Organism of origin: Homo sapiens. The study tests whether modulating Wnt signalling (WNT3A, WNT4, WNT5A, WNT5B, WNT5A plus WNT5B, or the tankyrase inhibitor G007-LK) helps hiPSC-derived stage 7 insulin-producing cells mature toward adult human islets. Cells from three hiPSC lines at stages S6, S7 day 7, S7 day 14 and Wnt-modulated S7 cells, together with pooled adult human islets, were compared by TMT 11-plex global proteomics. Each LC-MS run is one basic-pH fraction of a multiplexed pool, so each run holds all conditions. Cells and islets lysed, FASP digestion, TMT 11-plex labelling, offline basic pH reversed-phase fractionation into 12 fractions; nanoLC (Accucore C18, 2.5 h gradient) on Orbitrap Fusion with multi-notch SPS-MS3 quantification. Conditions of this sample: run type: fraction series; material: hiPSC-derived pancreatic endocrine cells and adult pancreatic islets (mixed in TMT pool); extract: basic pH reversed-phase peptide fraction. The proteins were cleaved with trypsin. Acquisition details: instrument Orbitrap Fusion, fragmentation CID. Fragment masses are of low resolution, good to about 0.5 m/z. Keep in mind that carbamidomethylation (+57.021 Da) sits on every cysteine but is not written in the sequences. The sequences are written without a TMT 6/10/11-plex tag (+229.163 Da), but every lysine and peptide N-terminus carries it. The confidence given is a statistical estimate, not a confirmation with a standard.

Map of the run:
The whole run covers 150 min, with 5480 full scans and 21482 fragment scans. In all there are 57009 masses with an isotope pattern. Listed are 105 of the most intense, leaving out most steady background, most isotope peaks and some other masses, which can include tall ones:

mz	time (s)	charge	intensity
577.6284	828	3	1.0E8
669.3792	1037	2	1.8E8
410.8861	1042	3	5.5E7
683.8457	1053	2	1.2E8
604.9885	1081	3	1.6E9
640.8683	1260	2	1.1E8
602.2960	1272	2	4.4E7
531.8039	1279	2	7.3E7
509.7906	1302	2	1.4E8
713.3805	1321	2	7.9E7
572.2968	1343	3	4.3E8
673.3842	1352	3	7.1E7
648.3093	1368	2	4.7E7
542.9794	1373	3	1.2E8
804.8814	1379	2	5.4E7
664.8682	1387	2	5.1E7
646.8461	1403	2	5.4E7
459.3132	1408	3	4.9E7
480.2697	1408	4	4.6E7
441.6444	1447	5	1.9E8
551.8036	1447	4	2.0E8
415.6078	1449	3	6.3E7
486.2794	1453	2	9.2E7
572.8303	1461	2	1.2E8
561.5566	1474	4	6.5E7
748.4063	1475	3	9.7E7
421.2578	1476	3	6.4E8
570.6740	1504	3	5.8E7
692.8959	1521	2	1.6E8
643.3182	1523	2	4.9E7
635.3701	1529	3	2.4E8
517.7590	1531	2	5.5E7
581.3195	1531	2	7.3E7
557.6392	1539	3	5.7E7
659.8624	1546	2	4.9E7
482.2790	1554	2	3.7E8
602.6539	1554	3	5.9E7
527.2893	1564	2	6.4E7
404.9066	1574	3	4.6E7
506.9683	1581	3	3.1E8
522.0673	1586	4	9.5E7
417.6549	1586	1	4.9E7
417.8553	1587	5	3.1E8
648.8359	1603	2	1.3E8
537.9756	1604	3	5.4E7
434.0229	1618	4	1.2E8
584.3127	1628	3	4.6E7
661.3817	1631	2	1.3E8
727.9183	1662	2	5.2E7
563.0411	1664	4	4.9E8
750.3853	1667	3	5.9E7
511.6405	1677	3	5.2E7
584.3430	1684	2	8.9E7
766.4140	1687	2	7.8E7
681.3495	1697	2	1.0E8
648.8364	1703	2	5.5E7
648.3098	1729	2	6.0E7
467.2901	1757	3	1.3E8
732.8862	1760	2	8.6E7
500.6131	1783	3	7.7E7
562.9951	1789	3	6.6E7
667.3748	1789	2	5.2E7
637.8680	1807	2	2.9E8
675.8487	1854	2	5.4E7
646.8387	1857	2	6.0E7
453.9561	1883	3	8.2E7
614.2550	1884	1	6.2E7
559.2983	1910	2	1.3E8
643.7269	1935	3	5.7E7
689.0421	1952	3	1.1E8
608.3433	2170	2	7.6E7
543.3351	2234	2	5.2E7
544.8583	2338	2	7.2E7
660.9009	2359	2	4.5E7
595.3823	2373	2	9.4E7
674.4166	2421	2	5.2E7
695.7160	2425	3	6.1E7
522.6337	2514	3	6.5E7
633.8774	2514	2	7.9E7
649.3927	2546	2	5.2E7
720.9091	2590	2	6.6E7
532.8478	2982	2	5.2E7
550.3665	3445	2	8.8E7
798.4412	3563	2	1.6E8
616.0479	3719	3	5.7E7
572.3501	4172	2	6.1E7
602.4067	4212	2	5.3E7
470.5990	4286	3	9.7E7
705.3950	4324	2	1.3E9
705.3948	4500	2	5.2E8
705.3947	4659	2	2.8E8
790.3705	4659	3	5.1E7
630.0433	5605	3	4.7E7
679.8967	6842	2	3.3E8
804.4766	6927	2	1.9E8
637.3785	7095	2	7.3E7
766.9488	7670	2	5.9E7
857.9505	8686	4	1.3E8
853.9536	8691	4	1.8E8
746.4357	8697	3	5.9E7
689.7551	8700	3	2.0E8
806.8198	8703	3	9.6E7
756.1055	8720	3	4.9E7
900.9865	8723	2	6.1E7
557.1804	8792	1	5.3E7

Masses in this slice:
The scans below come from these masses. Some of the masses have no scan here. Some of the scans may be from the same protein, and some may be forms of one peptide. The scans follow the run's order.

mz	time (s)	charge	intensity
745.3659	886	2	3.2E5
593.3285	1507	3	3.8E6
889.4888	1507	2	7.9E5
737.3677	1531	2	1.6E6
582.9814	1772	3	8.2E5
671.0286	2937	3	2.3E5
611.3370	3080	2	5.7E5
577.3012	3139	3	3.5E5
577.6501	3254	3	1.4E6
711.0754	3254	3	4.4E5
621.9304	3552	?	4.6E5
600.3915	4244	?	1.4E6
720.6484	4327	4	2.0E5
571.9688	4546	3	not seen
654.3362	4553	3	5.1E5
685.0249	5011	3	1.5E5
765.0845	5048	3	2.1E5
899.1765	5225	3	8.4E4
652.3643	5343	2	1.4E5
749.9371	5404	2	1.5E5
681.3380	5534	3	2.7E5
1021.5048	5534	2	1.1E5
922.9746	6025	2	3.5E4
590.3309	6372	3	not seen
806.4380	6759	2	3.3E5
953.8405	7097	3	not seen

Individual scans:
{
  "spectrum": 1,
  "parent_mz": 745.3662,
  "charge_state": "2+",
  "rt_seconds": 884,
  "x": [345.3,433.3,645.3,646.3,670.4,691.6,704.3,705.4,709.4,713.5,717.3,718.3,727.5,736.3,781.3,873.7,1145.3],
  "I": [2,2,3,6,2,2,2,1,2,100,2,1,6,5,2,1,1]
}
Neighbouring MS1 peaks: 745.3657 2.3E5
Putative peptide: DYSGEM(+15.99)EGK (90%)
Protein: Dyslexia-associated protein KIAA0319-like protein (KIAA0319L, Q8IZA0)
Labelled peaks: 433.3: y2 | 781.3: b5 | 736.3: parent-H2O^2

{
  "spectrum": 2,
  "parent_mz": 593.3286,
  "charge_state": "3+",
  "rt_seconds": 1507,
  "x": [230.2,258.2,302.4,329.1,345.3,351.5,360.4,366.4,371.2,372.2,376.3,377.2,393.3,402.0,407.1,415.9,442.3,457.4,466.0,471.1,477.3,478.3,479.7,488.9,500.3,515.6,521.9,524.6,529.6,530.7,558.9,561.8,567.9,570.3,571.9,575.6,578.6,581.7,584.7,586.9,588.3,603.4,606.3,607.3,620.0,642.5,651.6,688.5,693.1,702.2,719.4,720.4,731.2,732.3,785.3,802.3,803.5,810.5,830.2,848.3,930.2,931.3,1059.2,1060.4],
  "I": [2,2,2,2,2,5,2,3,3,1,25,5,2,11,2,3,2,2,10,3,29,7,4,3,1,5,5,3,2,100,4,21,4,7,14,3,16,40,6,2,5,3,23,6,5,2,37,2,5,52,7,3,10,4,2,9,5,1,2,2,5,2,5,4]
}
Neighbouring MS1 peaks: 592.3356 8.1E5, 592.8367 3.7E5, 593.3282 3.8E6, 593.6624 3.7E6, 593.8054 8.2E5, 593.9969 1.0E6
Putative peptide: SSQAQAQELETK (99%)
Protein: Equilibrative nucleoside transporter 2 (SLC29A2, Q14542)
Labelled peaks: 376.3: y1 | 477.3: y2 | 606.3: y3 | 719.4: y4 | 848.3: y5 | 488.9: y6^2 | 603.4: b4 | 802.3: b6 | 402.0: b6^2 | 466.0: b7^2 | 530.7: b8^2 | 651.6: b10^2 | 702.2: b11^2 | 731.2: b5 or y11^2 | 377.2: y1 iso1 | 478.3: y2 iso1 | 607.3: y3 iso1 | 720.4: y4 iso1

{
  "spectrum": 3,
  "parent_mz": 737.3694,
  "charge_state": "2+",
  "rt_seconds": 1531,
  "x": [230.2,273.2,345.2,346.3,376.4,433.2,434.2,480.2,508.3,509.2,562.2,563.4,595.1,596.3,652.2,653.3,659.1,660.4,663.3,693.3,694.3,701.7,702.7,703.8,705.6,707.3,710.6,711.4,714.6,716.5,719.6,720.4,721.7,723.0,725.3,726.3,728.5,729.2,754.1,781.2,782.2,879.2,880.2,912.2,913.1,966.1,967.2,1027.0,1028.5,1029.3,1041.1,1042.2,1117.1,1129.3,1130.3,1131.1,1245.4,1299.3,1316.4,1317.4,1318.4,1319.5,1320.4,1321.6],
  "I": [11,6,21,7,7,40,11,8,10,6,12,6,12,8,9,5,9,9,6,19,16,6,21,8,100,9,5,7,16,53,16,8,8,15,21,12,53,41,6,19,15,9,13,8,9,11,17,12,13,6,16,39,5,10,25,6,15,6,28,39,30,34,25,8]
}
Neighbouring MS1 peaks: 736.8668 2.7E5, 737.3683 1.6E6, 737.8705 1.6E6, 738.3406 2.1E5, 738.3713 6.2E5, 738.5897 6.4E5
Putative peptide: DYSGEMEGK (99%)
Protein: Dyslexia-associated protein KIAA0319-like protein (KIAA0319L, Q8IZA0)
Labelled peaks: 376.4: y1 | 433.2: y2 | 562.2: y3 | 693.3: y4 | 879.2: y6 | 1129.3: y8 | 345.2: b1 | 508.3: b2 | 595.1: b3 | 652.2: b4 | 781.2: b5 | 912.2: b6 | 480.2: a2 | 728.5: parent-H2O^2 | 434.2: y2 iso1 | 563.4: y3 iso1

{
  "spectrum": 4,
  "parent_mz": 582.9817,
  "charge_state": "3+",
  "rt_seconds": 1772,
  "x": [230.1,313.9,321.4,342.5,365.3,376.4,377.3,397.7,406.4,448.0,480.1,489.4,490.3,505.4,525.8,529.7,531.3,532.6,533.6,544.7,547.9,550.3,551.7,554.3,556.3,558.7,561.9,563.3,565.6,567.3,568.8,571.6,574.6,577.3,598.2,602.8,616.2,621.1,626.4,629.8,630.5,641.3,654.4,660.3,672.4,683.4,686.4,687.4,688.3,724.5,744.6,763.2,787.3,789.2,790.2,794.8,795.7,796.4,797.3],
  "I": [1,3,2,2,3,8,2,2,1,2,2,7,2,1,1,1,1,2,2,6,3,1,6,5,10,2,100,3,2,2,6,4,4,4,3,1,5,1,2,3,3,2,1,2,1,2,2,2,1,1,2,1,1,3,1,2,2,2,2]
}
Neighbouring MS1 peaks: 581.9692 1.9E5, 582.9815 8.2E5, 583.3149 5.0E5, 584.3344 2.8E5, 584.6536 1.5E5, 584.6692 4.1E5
Putative peptide: AMVEEM(+15.99)QGHLK (98%)
Protein: Transducin beta-like protein 2 (TBL2, Q9Y4P3)
Labelled peaks: 376.4: y1 | 489.4: y2 | 626.4: y3 | 683.4: y4 | 660.3: b4 | 629.8: b9^2 | 377.3: y1 iso1 | 490.3: y2 iso1

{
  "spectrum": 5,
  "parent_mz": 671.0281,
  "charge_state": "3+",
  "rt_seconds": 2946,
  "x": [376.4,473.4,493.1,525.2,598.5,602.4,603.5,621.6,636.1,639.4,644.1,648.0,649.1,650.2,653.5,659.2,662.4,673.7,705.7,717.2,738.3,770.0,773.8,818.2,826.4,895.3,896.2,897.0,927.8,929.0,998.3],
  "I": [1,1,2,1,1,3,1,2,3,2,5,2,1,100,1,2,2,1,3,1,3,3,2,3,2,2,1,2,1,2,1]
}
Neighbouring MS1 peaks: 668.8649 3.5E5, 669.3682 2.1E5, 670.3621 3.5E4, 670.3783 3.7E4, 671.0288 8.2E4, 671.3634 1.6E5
Putative peptide: M(+15.99)KGQEFVDEIQGR (90%)
Protein: Baculoviral IAP repeat-containing protein 2 (BIRC2, Q13490)
Labelled peaks: 602.4: y5 | 705.7: b8^2 | 770.0: b9^2 | 603.5: y5 iso1

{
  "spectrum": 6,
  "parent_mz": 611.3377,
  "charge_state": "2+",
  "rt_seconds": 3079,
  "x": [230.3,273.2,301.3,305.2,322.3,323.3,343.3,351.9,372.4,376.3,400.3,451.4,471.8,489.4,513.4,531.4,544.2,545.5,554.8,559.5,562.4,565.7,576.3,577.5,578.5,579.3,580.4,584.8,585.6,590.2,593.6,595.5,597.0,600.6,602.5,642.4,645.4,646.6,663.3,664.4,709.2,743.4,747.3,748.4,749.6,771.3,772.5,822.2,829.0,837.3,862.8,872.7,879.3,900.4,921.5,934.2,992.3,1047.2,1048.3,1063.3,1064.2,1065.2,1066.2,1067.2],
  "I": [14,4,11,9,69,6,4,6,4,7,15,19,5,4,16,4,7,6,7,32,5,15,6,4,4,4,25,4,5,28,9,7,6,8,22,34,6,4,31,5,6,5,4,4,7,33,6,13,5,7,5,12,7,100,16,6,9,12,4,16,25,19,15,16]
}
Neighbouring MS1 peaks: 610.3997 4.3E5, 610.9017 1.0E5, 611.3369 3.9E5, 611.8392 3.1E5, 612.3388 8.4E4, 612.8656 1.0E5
Putative peptide: AVLEEEFR (75%) / something unlisted (25%)
Protein: Protein rogdi homolog (ROGDI, Q9GZN7), if the peptide is right
Labelled peaks: 322.3: y2 | 451.4: y3 | 580.4: y4 | 709.2: y5 | 822.2: y6 | 921.5: y7 | 301.3: b1 | 400.3: b2 | 513.4: b3 | 642.4: b4 | 771.3: b5 | 900.4: b6 | 305.2: y2-NH3 | 562.4: y4-H2O | 273.2: a1 | 372.4: a2 | 602.5: parent-H2O^2 | 772.5: b5 iso1

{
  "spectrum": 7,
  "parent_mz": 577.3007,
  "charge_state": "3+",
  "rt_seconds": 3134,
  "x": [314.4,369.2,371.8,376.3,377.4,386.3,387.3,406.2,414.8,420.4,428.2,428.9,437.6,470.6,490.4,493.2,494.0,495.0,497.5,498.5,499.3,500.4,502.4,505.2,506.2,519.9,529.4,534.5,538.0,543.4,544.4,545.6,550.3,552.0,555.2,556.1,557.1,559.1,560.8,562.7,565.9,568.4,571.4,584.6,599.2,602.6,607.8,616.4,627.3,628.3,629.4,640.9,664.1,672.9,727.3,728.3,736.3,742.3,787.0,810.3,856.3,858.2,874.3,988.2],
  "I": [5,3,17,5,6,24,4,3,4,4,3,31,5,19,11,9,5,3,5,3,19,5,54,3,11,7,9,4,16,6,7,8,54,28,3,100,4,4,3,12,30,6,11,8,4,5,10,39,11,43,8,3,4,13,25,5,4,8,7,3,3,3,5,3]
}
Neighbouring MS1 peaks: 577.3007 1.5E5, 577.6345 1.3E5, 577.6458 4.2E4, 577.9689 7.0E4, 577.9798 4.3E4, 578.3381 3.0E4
Putative peptide: FLHDNM(+15.99)VEIPNR (99%)
Protein: DNA ligase 3 (LIG3, P49916)
Labelled peaks: 386.3: y3 | 499.3: y4 | 628.3: y5 | 727.3: y6 | 490.4: b2 | 627.3: b3 | 742.3: b4 | 371.8: b4^2 | 428.9: b5^2 | 502.4: b6^2 | 552.0: b7^2 | 616.4: b8^2 | 672.9: b9^2 | 493.2: b6-H2O^2 | 607.8: b8-NH3^2 or b8-H2O^2 | 571.4: parent-H2O^3 | 387.3: y3 iso1 | 500.4: y4 iso1 | 629.4: y5 iso1 | 728.3: y6 iso1

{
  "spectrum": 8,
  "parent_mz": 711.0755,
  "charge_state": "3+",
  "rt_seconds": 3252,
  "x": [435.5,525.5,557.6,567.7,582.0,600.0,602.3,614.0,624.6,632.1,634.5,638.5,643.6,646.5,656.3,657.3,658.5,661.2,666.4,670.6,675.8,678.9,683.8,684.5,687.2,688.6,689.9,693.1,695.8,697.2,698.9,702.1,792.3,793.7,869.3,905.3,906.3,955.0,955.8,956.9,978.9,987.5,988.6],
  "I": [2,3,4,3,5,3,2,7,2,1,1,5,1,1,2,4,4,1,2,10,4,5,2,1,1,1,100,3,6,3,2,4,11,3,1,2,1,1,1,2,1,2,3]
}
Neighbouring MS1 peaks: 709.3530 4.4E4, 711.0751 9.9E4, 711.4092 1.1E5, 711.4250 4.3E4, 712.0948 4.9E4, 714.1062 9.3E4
Putative peptide: KAPGGPM(+15.99)LLPQTYGAR (99%)
Protein: Spliceosome associated factor 3, U4/U6 recycling protein (SART3, Q15020)
Labelled peaks: 792.3: y7 | 658.5: b2 | 557.6: b7^2 | 614.0: b8^2 | 670.6: b9^2

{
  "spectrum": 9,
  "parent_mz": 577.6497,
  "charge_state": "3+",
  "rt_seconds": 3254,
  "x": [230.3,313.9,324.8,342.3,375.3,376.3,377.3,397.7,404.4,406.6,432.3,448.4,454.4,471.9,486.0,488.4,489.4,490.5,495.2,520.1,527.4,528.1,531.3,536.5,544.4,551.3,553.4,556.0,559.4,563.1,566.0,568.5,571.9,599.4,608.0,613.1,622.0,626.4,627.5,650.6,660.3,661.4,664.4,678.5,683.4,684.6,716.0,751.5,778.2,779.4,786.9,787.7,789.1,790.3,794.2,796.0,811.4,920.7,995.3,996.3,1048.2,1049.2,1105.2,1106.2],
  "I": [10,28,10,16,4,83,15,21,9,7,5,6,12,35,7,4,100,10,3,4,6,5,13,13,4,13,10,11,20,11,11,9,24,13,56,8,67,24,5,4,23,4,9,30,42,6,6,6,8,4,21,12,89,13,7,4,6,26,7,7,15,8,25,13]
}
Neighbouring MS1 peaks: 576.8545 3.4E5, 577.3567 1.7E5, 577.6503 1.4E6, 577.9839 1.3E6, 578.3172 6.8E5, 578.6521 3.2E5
Compared with scan 4, the neutral mass is about 16.00 Da lighter. Shared peaks include that scan's b4, y1, y2, y3 and y4. Shifted by that mass, divided by the ion's charge: that scan's b9^2 to 622.0.
Putative peptide: AMVEEMQGHLK (99%)
Protein: Transducin beta-like protein 2 (TBL2, Q9Y4P3)
Labelled peaks: 376.3: y1 | 489.4: y2 | 626.4: y3 | 313.9: y3^2 | 683.4: y4 | 342.3: y4^2 | 811.4: y5 | 471.9: y6^2 | 536.5: y7^2 | 650.6: y9^2 | 716.0: y10^2 | 432.3: b2 | 531.3: b3 | 660.3: b4 | 553.4: b8^2 | 622.0: b9^2 | 678.5: b10^2 | 527.4: y7-H2O^2 | 544.4: b8-H2O^2 | 571.9: parent-H2O^3 | 377.3: y1 iso1 | 490.5: y2 iso1 | 627.5: y3 iso1 | 661.4: b4 iso1

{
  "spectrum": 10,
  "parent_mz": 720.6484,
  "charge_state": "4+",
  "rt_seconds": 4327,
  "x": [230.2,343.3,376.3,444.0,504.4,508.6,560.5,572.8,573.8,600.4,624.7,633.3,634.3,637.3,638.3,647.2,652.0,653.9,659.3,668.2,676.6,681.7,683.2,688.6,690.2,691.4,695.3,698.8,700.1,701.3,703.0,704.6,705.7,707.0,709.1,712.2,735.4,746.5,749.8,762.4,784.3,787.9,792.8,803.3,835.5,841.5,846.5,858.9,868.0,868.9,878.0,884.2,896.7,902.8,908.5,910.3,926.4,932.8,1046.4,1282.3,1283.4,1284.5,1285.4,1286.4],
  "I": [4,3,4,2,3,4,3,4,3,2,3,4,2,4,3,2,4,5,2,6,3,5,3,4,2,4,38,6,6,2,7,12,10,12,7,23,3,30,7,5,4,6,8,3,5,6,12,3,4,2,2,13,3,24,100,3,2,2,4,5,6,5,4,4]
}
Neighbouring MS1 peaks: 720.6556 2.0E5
Putative peptide: LWKEEEDGQWKEEQK with an M+1 precursor (60%) / LWKEEEDGQ(+0.98)WKEEQK (30%)
Deamidation and a 13C precursor both add about 1 Da.
Protein: Protein SEC13 homolog (SEC13, P55735)
Labelled peaks for the leading candidate: 376.3: y1 | 504.4: y2 | 633.3: y3 | 762.4: y4 | 868.0: y10^2 | 846.5: y14^3 | 343.3: b1 | 695.3: b7^2 | 792.8: b13^3

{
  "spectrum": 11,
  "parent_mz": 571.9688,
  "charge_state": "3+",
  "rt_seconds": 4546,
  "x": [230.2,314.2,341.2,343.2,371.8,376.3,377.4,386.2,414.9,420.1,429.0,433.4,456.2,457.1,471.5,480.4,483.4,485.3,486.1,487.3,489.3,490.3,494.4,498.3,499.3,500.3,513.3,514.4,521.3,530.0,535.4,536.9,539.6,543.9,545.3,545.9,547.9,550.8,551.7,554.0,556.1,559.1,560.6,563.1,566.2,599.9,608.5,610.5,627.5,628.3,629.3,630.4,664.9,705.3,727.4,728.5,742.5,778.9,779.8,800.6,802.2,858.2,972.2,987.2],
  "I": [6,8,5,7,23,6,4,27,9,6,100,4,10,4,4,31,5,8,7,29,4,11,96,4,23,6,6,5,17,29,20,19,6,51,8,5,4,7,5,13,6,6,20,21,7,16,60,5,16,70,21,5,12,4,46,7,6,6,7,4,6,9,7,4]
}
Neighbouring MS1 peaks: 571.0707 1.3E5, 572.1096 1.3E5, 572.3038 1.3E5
Relative to scan 7, this peptide measures about 16.00 Da lighter. Recurring here: scan 7's b2, b4, b4^2, b5^2, y3, y4, y5 and y6. Moved by the same mass, divided by the ion's charge: that scan's b6^2 to 494.4, b7^2 to 543.9, b8^2 to 608.5, b9^2 to 664.9.
Putative peptide: FLHDNMVEIPNR (99%)
Protein: DNA ligase 3 (LIG3, P49916)
Labelled peaks: 386.2: y3 | 499.3: y4 | 628.3: y5 | 727.4: y6 | 490.3: b2 | 314.2: b3^2 | 742.5: b4 | 371.8: b4^2 | 429.0: b5^2 | 494.4: b6^2 | 543.9: b7^2 | 608.5: b8^2 | 664.9: b9^2 | 485.3: b6-H2O^2 | 500.3: y4 iso1 | 629.3: y5 iso1 | 728.5: y6 iso1

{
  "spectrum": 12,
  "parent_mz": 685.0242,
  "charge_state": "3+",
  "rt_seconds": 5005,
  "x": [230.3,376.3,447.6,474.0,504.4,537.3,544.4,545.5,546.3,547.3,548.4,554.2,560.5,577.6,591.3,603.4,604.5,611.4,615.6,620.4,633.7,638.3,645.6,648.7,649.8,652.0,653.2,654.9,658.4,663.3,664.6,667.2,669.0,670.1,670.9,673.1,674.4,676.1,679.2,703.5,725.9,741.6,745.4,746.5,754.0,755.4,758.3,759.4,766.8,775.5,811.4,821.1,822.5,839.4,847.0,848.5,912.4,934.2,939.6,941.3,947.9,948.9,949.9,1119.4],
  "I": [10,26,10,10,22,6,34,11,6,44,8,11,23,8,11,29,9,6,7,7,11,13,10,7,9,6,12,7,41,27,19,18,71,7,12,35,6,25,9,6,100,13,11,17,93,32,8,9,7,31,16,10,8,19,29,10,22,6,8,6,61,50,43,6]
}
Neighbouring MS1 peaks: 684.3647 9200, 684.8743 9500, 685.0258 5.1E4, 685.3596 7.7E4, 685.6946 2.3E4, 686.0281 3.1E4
Putative peptide: AGVTCEVCMNVVQK (90%)
Protein: Proactivator polypeptide-like 1 (PSAPL1, Q6NUJ1)
Labelled peaks: 376.3: y1 | 504.4: y2 | 603.4: y3 | 848.5: y12^2 | 474.0: b7^2 | 725.9: b11^2 | 775.5: b12^2 | 554.2: b8^2 or y7^2 | 839.4: b13^2 or y12-H2O^2 | 679.2: parent-H2O^3 | 604.5: y3 iso1

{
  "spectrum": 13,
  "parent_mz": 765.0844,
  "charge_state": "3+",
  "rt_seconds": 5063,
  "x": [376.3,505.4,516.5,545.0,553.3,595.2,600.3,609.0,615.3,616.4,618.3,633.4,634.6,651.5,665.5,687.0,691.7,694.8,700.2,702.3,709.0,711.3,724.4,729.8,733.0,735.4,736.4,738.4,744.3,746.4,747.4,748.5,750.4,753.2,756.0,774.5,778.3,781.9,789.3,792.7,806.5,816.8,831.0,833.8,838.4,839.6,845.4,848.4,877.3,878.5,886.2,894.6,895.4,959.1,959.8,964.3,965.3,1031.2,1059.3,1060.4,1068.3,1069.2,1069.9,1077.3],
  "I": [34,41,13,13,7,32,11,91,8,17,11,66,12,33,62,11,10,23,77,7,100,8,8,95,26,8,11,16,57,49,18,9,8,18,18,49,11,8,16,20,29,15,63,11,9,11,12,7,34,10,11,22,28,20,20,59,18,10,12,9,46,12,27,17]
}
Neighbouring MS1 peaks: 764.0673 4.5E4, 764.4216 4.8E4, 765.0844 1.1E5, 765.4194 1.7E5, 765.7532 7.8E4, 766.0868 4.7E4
Putative peptide: REGSFPQGQLSMLQEK (99%)
Protein: Alpha-mannosidase 2 (MAN2A1, Q16706)
Labelled peaks: 376.3: y1 | 505.4: y2 | 633.4: y3 | 746.4: y4 | 877.3: y5 | 744.3: y11^2 | 806.5: b5 | 516.5: b7^2 | 545.0: b8^2 | 609.0: b9^2 | 665.5: b10^2 | 709.0: b11^2 | 774.5: b12^2 | 831.0: b13^2 | 959.8: b15^2 | 747.4: y4 iso1 | 878.5: y5 iso1

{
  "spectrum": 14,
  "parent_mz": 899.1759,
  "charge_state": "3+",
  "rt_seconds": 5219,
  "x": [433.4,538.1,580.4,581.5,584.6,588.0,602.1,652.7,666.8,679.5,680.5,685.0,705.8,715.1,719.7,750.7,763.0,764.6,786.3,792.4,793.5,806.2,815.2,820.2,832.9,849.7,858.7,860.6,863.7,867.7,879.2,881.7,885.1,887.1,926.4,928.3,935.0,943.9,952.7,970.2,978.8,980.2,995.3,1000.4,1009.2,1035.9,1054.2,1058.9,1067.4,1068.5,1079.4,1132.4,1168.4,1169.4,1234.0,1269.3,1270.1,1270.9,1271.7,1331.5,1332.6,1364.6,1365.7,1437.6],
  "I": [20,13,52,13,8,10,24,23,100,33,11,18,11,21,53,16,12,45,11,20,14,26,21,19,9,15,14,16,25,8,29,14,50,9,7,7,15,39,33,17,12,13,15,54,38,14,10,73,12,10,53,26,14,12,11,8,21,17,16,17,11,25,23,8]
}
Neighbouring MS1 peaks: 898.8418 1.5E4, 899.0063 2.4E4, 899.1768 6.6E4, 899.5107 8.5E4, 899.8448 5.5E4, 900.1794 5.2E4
Putative peptide: TEEKQQEPVTSTSLVFGK (99%)
Protein: Nuclear pore complex protein Nup153 (NUP153, P49790)
Labelled peaks: 433.4: y2 | 580.4: y3 | 679.5: y4 | 792.4: y5 | 1364.6: y11 | 1054.2: y15^2 | 538.1: b5^2 | 602.1: b6^2 | 1331.5: b7 | 666.8: b7^2 | 715.1: b8^2 | 764.6: b9^2 | 815.2: b10^2 | 858.7: b11^2 | 952.7: b13^2 | 1009.2: b14^2 | 1058.9: b15^2 | 1132.4: b16^2 | 928.3: b4-H2O | 581.5: y3 iso1 | 680.5: y4 iso1 | 1332.6: b7 iso1 | 1365.7: y11 iso1

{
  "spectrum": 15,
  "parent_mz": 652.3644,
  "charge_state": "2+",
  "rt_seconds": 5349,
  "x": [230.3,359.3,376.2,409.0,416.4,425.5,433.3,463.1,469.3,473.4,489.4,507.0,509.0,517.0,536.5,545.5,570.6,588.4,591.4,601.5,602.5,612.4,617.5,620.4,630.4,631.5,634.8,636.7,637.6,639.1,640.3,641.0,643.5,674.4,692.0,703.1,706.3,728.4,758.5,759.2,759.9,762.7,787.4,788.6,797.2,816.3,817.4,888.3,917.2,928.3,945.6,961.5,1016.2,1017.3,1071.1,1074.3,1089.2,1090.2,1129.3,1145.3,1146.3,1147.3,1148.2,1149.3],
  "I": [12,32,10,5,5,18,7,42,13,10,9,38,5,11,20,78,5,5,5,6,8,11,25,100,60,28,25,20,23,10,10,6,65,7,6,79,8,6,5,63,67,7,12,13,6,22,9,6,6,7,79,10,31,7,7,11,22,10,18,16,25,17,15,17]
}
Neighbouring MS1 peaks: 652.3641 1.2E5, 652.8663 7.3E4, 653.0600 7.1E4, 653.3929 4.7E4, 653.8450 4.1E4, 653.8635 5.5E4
Putative peptide: EGTLWEALR (99%)
Protein: Bifunctional peptidase and arginyl-hydroxylase JMJD5 (KDM8, Q8N371)
Labelled peaks: 674.4: y5 | 787.4: y6 | 945.6: y8 | 473.4: y8^2 | 416.4: b2 | 630.4: b4 | 816.3: b5 | 612.4: b4-H2O | 489.4: a3 | 602.5: a4 | 359.3: y3 or b1 | 643.5: parent-H2O^2 | 631.5: b4 iso1 | 817.4: b5 iso1

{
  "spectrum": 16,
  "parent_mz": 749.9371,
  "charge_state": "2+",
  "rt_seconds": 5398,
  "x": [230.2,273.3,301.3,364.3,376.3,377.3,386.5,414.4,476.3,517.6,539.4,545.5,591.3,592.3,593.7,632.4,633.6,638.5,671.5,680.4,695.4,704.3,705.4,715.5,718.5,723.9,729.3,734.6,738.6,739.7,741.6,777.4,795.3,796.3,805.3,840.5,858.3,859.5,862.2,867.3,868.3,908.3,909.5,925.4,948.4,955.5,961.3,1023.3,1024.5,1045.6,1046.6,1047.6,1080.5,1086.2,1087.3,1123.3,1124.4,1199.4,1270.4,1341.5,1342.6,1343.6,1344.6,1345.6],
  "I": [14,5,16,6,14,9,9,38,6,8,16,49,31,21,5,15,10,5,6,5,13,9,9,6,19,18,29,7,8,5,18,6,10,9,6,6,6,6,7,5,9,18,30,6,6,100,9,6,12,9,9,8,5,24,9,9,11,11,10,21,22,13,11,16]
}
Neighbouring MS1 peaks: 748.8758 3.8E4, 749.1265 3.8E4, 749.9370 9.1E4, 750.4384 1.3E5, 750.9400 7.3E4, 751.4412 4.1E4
Putative peptide: FVDLYGAQK (90%)
Protein: Trifunctional enzyme subunit alpha, mitochondrial (HADHA, P40939)
Labelled peaks: 376.3: y1 | 632.4: y4 | 795.3: y5 | 908.3: y6 | 476.3: b2 | 591.3: b3 | 704.3: b4 | 867.3: b5 | 777.4: y5-H2O

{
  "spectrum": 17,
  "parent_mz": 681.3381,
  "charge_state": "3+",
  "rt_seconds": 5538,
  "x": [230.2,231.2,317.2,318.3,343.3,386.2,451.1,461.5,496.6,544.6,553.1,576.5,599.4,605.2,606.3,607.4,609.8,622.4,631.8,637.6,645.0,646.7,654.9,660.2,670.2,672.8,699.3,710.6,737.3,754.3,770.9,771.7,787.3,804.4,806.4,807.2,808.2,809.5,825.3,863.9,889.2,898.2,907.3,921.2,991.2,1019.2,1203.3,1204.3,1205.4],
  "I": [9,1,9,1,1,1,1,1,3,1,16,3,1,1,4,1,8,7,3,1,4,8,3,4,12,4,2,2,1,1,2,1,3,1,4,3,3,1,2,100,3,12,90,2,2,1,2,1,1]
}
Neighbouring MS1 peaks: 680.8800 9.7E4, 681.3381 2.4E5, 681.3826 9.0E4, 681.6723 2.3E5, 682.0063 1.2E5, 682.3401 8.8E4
Putative peptide: QFTPCQLLADHANSPN (99%)
Protein: Trifunctional enzyme subunit alpha, mitochondrial (HADHA, P40939)
Labelled peaks: 230.2: y2 | 317.2: y3 | 670.2: y12^2 | 606.3: b3 | 553.1: b7^2 | 609.8: b8^2 | 645.0: b9^2 | 806.4: b12^2 | 863.9: b13^2 | 907.3: b14^2 | 622.4: y6-NH3 | 898.2: b14-H2O^2 | 607.4: b3 iso1

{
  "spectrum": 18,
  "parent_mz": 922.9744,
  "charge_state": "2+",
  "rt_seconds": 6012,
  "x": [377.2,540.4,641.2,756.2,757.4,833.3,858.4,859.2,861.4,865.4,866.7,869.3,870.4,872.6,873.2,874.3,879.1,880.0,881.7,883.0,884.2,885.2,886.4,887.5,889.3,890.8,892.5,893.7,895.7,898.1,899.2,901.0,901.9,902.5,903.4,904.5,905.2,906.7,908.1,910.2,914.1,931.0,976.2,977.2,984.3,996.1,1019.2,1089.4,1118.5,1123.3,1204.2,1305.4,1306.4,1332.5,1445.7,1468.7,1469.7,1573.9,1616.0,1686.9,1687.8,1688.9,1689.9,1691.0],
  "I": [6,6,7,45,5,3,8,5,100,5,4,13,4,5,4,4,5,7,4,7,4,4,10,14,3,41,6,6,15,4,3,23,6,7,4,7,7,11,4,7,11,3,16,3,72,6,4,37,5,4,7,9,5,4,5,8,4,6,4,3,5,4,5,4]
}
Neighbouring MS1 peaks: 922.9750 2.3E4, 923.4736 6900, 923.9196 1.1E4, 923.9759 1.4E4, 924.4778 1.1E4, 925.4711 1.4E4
Putative peptide: FYTDLN(+0.98)GYQIQPR (99%)
Protein: Alpha-mannosidase 2 (MAN2A1, Q16706)
Labelled peaks: 861.4: y7 | 976.2: y8 | 1089.4: y9 | 1305.4: y11 | 1468.7: y12 | 377.2: b1 | 756.2: b4 | 869.3: b5 | 984.3: b6 | 1332.5: b9 | 1445.7: b10 | 914.1: parent-H2O^2 | 757.4: b4 iso1 | 870.4: b5 iso1 | 977.2: y8 iso1 | 1306.4: y11 iso1 | 1469.7: y12 iso1

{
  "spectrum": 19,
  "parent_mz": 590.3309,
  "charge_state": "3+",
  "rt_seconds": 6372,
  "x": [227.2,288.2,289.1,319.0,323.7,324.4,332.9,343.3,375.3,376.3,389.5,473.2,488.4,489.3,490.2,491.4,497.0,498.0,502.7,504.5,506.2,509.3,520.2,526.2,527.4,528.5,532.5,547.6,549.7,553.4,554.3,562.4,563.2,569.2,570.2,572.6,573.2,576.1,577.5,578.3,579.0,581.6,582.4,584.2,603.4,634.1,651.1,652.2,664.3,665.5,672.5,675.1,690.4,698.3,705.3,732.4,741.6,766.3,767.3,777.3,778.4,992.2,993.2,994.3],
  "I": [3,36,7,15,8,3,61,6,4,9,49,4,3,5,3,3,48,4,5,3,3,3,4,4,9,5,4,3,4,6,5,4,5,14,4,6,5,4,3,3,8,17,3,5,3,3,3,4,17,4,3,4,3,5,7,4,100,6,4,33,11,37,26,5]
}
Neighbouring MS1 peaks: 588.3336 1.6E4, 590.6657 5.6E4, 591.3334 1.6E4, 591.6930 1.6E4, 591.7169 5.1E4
Putative peptide: IPSHLPEYVTDLR (99%)
Protein: Slit homolog 3 protein (SLIT3, O75094)
Labelled peaks: 288.2: y2 | 603.4: y5 | 766.3: y6 | 992.2: y8 | 497.0: y8^2 | 553.4: y9^2 | 343.3: b1 | 527.4: b3 | 664.3: b4 | 332.9: b4^2 | 777.3: b5 | 389.5: b5^2 | 741.6: b11^2 | 778.4: b5 iso1 | 993.2: y8 iso1

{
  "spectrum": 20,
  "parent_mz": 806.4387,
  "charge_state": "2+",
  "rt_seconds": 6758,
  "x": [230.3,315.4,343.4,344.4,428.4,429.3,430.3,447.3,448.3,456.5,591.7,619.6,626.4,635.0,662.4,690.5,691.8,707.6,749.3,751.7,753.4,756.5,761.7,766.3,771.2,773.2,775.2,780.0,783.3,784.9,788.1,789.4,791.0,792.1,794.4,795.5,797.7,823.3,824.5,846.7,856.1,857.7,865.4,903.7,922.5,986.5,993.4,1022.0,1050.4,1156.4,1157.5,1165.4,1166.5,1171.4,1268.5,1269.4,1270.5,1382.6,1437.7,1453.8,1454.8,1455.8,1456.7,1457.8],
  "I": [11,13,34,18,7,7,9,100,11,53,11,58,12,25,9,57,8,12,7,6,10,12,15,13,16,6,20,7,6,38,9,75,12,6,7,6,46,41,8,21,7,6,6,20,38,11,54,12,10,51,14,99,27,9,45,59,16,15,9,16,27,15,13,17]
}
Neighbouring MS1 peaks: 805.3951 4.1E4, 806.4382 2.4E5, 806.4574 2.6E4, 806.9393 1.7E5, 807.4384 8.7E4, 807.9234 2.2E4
Putative peptide: LLYAVGGFDGTNR (99%)
Protein: Kelch-like ECH-associated protein 1 (KEAP1, Q14145)
Labelled peaks: 447.3: y4 | 766.3: y7 | 823.3: y8 | 922.5: y9 | 993.4: y10 | 1156.4: y11 | 1269.4: y12 | 343.4: b1 | 456.5: b2 | 619.6: b3 | 690.5: b4 | 789.4: b5 | 846.7: b6 | 903.7: b7 | 1437.7: b12 | 430.3: y4-NH3 | 749.3: y7-NH3 | 315.4: a1 | 428.4: a2 | 662.4: a4 | 761.7: a5 | 797.7: parent-H2O^2 | 448.3: y4 iso1 | 1157.5: y11 iso1 | 1270.5: y12 iso1

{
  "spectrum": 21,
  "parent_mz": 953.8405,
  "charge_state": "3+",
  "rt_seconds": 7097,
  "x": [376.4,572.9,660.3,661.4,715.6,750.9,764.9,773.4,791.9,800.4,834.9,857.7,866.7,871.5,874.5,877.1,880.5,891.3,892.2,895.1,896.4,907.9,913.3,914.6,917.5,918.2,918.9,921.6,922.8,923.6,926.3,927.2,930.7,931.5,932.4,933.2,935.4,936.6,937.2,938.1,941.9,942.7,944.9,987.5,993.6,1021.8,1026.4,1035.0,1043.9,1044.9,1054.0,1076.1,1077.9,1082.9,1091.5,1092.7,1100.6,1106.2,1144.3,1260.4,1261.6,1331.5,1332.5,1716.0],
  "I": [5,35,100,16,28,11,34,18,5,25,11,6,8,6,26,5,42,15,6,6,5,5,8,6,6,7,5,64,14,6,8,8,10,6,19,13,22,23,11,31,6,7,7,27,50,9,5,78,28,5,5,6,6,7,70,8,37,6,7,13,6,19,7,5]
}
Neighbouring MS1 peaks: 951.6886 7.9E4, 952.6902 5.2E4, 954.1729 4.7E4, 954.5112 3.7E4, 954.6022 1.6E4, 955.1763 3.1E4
Putative peptide: EKESPDGNNVACILTLPPYQR (99%)
Protein: Histone acetyltransferase KAT8 (KAT8, Q9H7Z6)
Labelled peaks: 660.3: y5 | 773.4: y6 | 874.5: y7 | 987.5: y8 | 1331.5: y11 | 932.4: b4 | 572.9: b6^2 | 764.9: b10^2 | 800.4: b11^2 | 880.5: b12^2 | 937.2: b13^2 | 993.6: b14^2 | 1043.9: b15^2 | 871.5: b12-H2O^2 | 1035.0: b15-H2O^2 | 1091.5: b16-H2O^2 | 715.6: b9^2 or y12^2 | 1100.6: y9 or b16^2 | 661.4: y5 iso1 | 1332.5: y11 iso1

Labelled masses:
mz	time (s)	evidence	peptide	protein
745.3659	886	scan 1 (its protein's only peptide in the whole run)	DYSGEM(+15.99)EGK	KIAA0319L (rests on one peptide)
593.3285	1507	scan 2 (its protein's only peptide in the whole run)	SSQAQAQELETK	SLC29A2 (rests on one peptide)
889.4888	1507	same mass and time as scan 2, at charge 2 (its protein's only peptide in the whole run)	SSQAQAQELETK	SLC29A2 (rests on one peptide)
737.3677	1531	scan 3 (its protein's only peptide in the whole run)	DYSGEMEGK	KIAA0319L (rests on one peptide)
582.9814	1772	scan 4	AMVEEM(+15.99)QGHLK	TBL2
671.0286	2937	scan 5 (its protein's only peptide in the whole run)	M(+15.99)KGQEFVDEIQGR	BIRC2 (rests on one peptide)
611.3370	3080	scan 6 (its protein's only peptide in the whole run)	AVLEEEFR (uncertain)	ROGDI, if the peptide is right (rests on one peptide)
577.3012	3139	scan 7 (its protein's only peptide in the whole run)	FLHDNM(+15.99)VEIPNR	LIG3 (rests on one peptide)
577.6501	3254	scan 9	AMVEEMQGHLK	TBL2
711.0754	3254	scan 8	KAPGGPM(+15.99)LLPQTYGAR	SART3
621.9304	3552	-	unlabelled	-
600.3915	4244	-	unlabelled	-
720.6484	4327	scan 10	LWKEEEDGQWKEEQK with an M+1 precursor (uncertain)	SEC13
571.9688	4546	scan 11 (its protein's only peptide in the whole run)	FLHDNMVEIPNR	LIG3 (rests on one peptide)
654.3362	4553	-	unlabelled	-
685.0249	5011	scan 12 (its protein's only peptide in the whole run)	AGVTCEVCMNVVQK	PSAPL1 (rests on one peptide)
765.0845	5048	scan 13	REGSFPQGQLSMLQEK	MAN2A1
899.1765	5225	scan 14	TEEKQQEPVTSTSLVFGK	NUP153
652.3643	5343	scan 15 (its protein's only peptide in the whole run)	EGTLWEALR	KDM8 (rests on one peptide)
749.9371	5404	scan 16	FVDLYGAQK	HADHA
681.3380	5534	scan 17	QFTPCQLLADHANSPN	HADHA
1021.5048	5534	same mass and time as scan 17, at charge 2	QFTPCQLLADHANSPN	HADHA
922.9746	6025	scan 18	FYTDLN(+0.98)GYQIQPR	MAN2A1
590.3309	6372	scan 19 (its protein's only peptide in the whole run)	IPSHLPEYVTDLR	SLIT3 (rests on one peptide)
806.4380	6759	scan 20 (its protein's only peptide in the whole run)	LLYAVGGFDGTNR	KEAP1 (rests on one peptide)
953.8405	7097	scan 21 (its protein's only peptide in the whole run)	EKESPDGNNVACILTLPPYQR	KAT8 (rests on one peptide)

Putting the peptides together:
- Scans 13 and 18: 2 peptides of Alpha-mannosidase 2 (MAN2A1, Q16706). These scans cover residues 39-54 and 892-904 of its 1144 residues.
- Scans 16 and 17: 2 peptides of Trifunctional enzyme subunit alpha, mitochondrial (HADHA, P40939). These scans cover residues 720-728 and 743-758 of its 763 residues.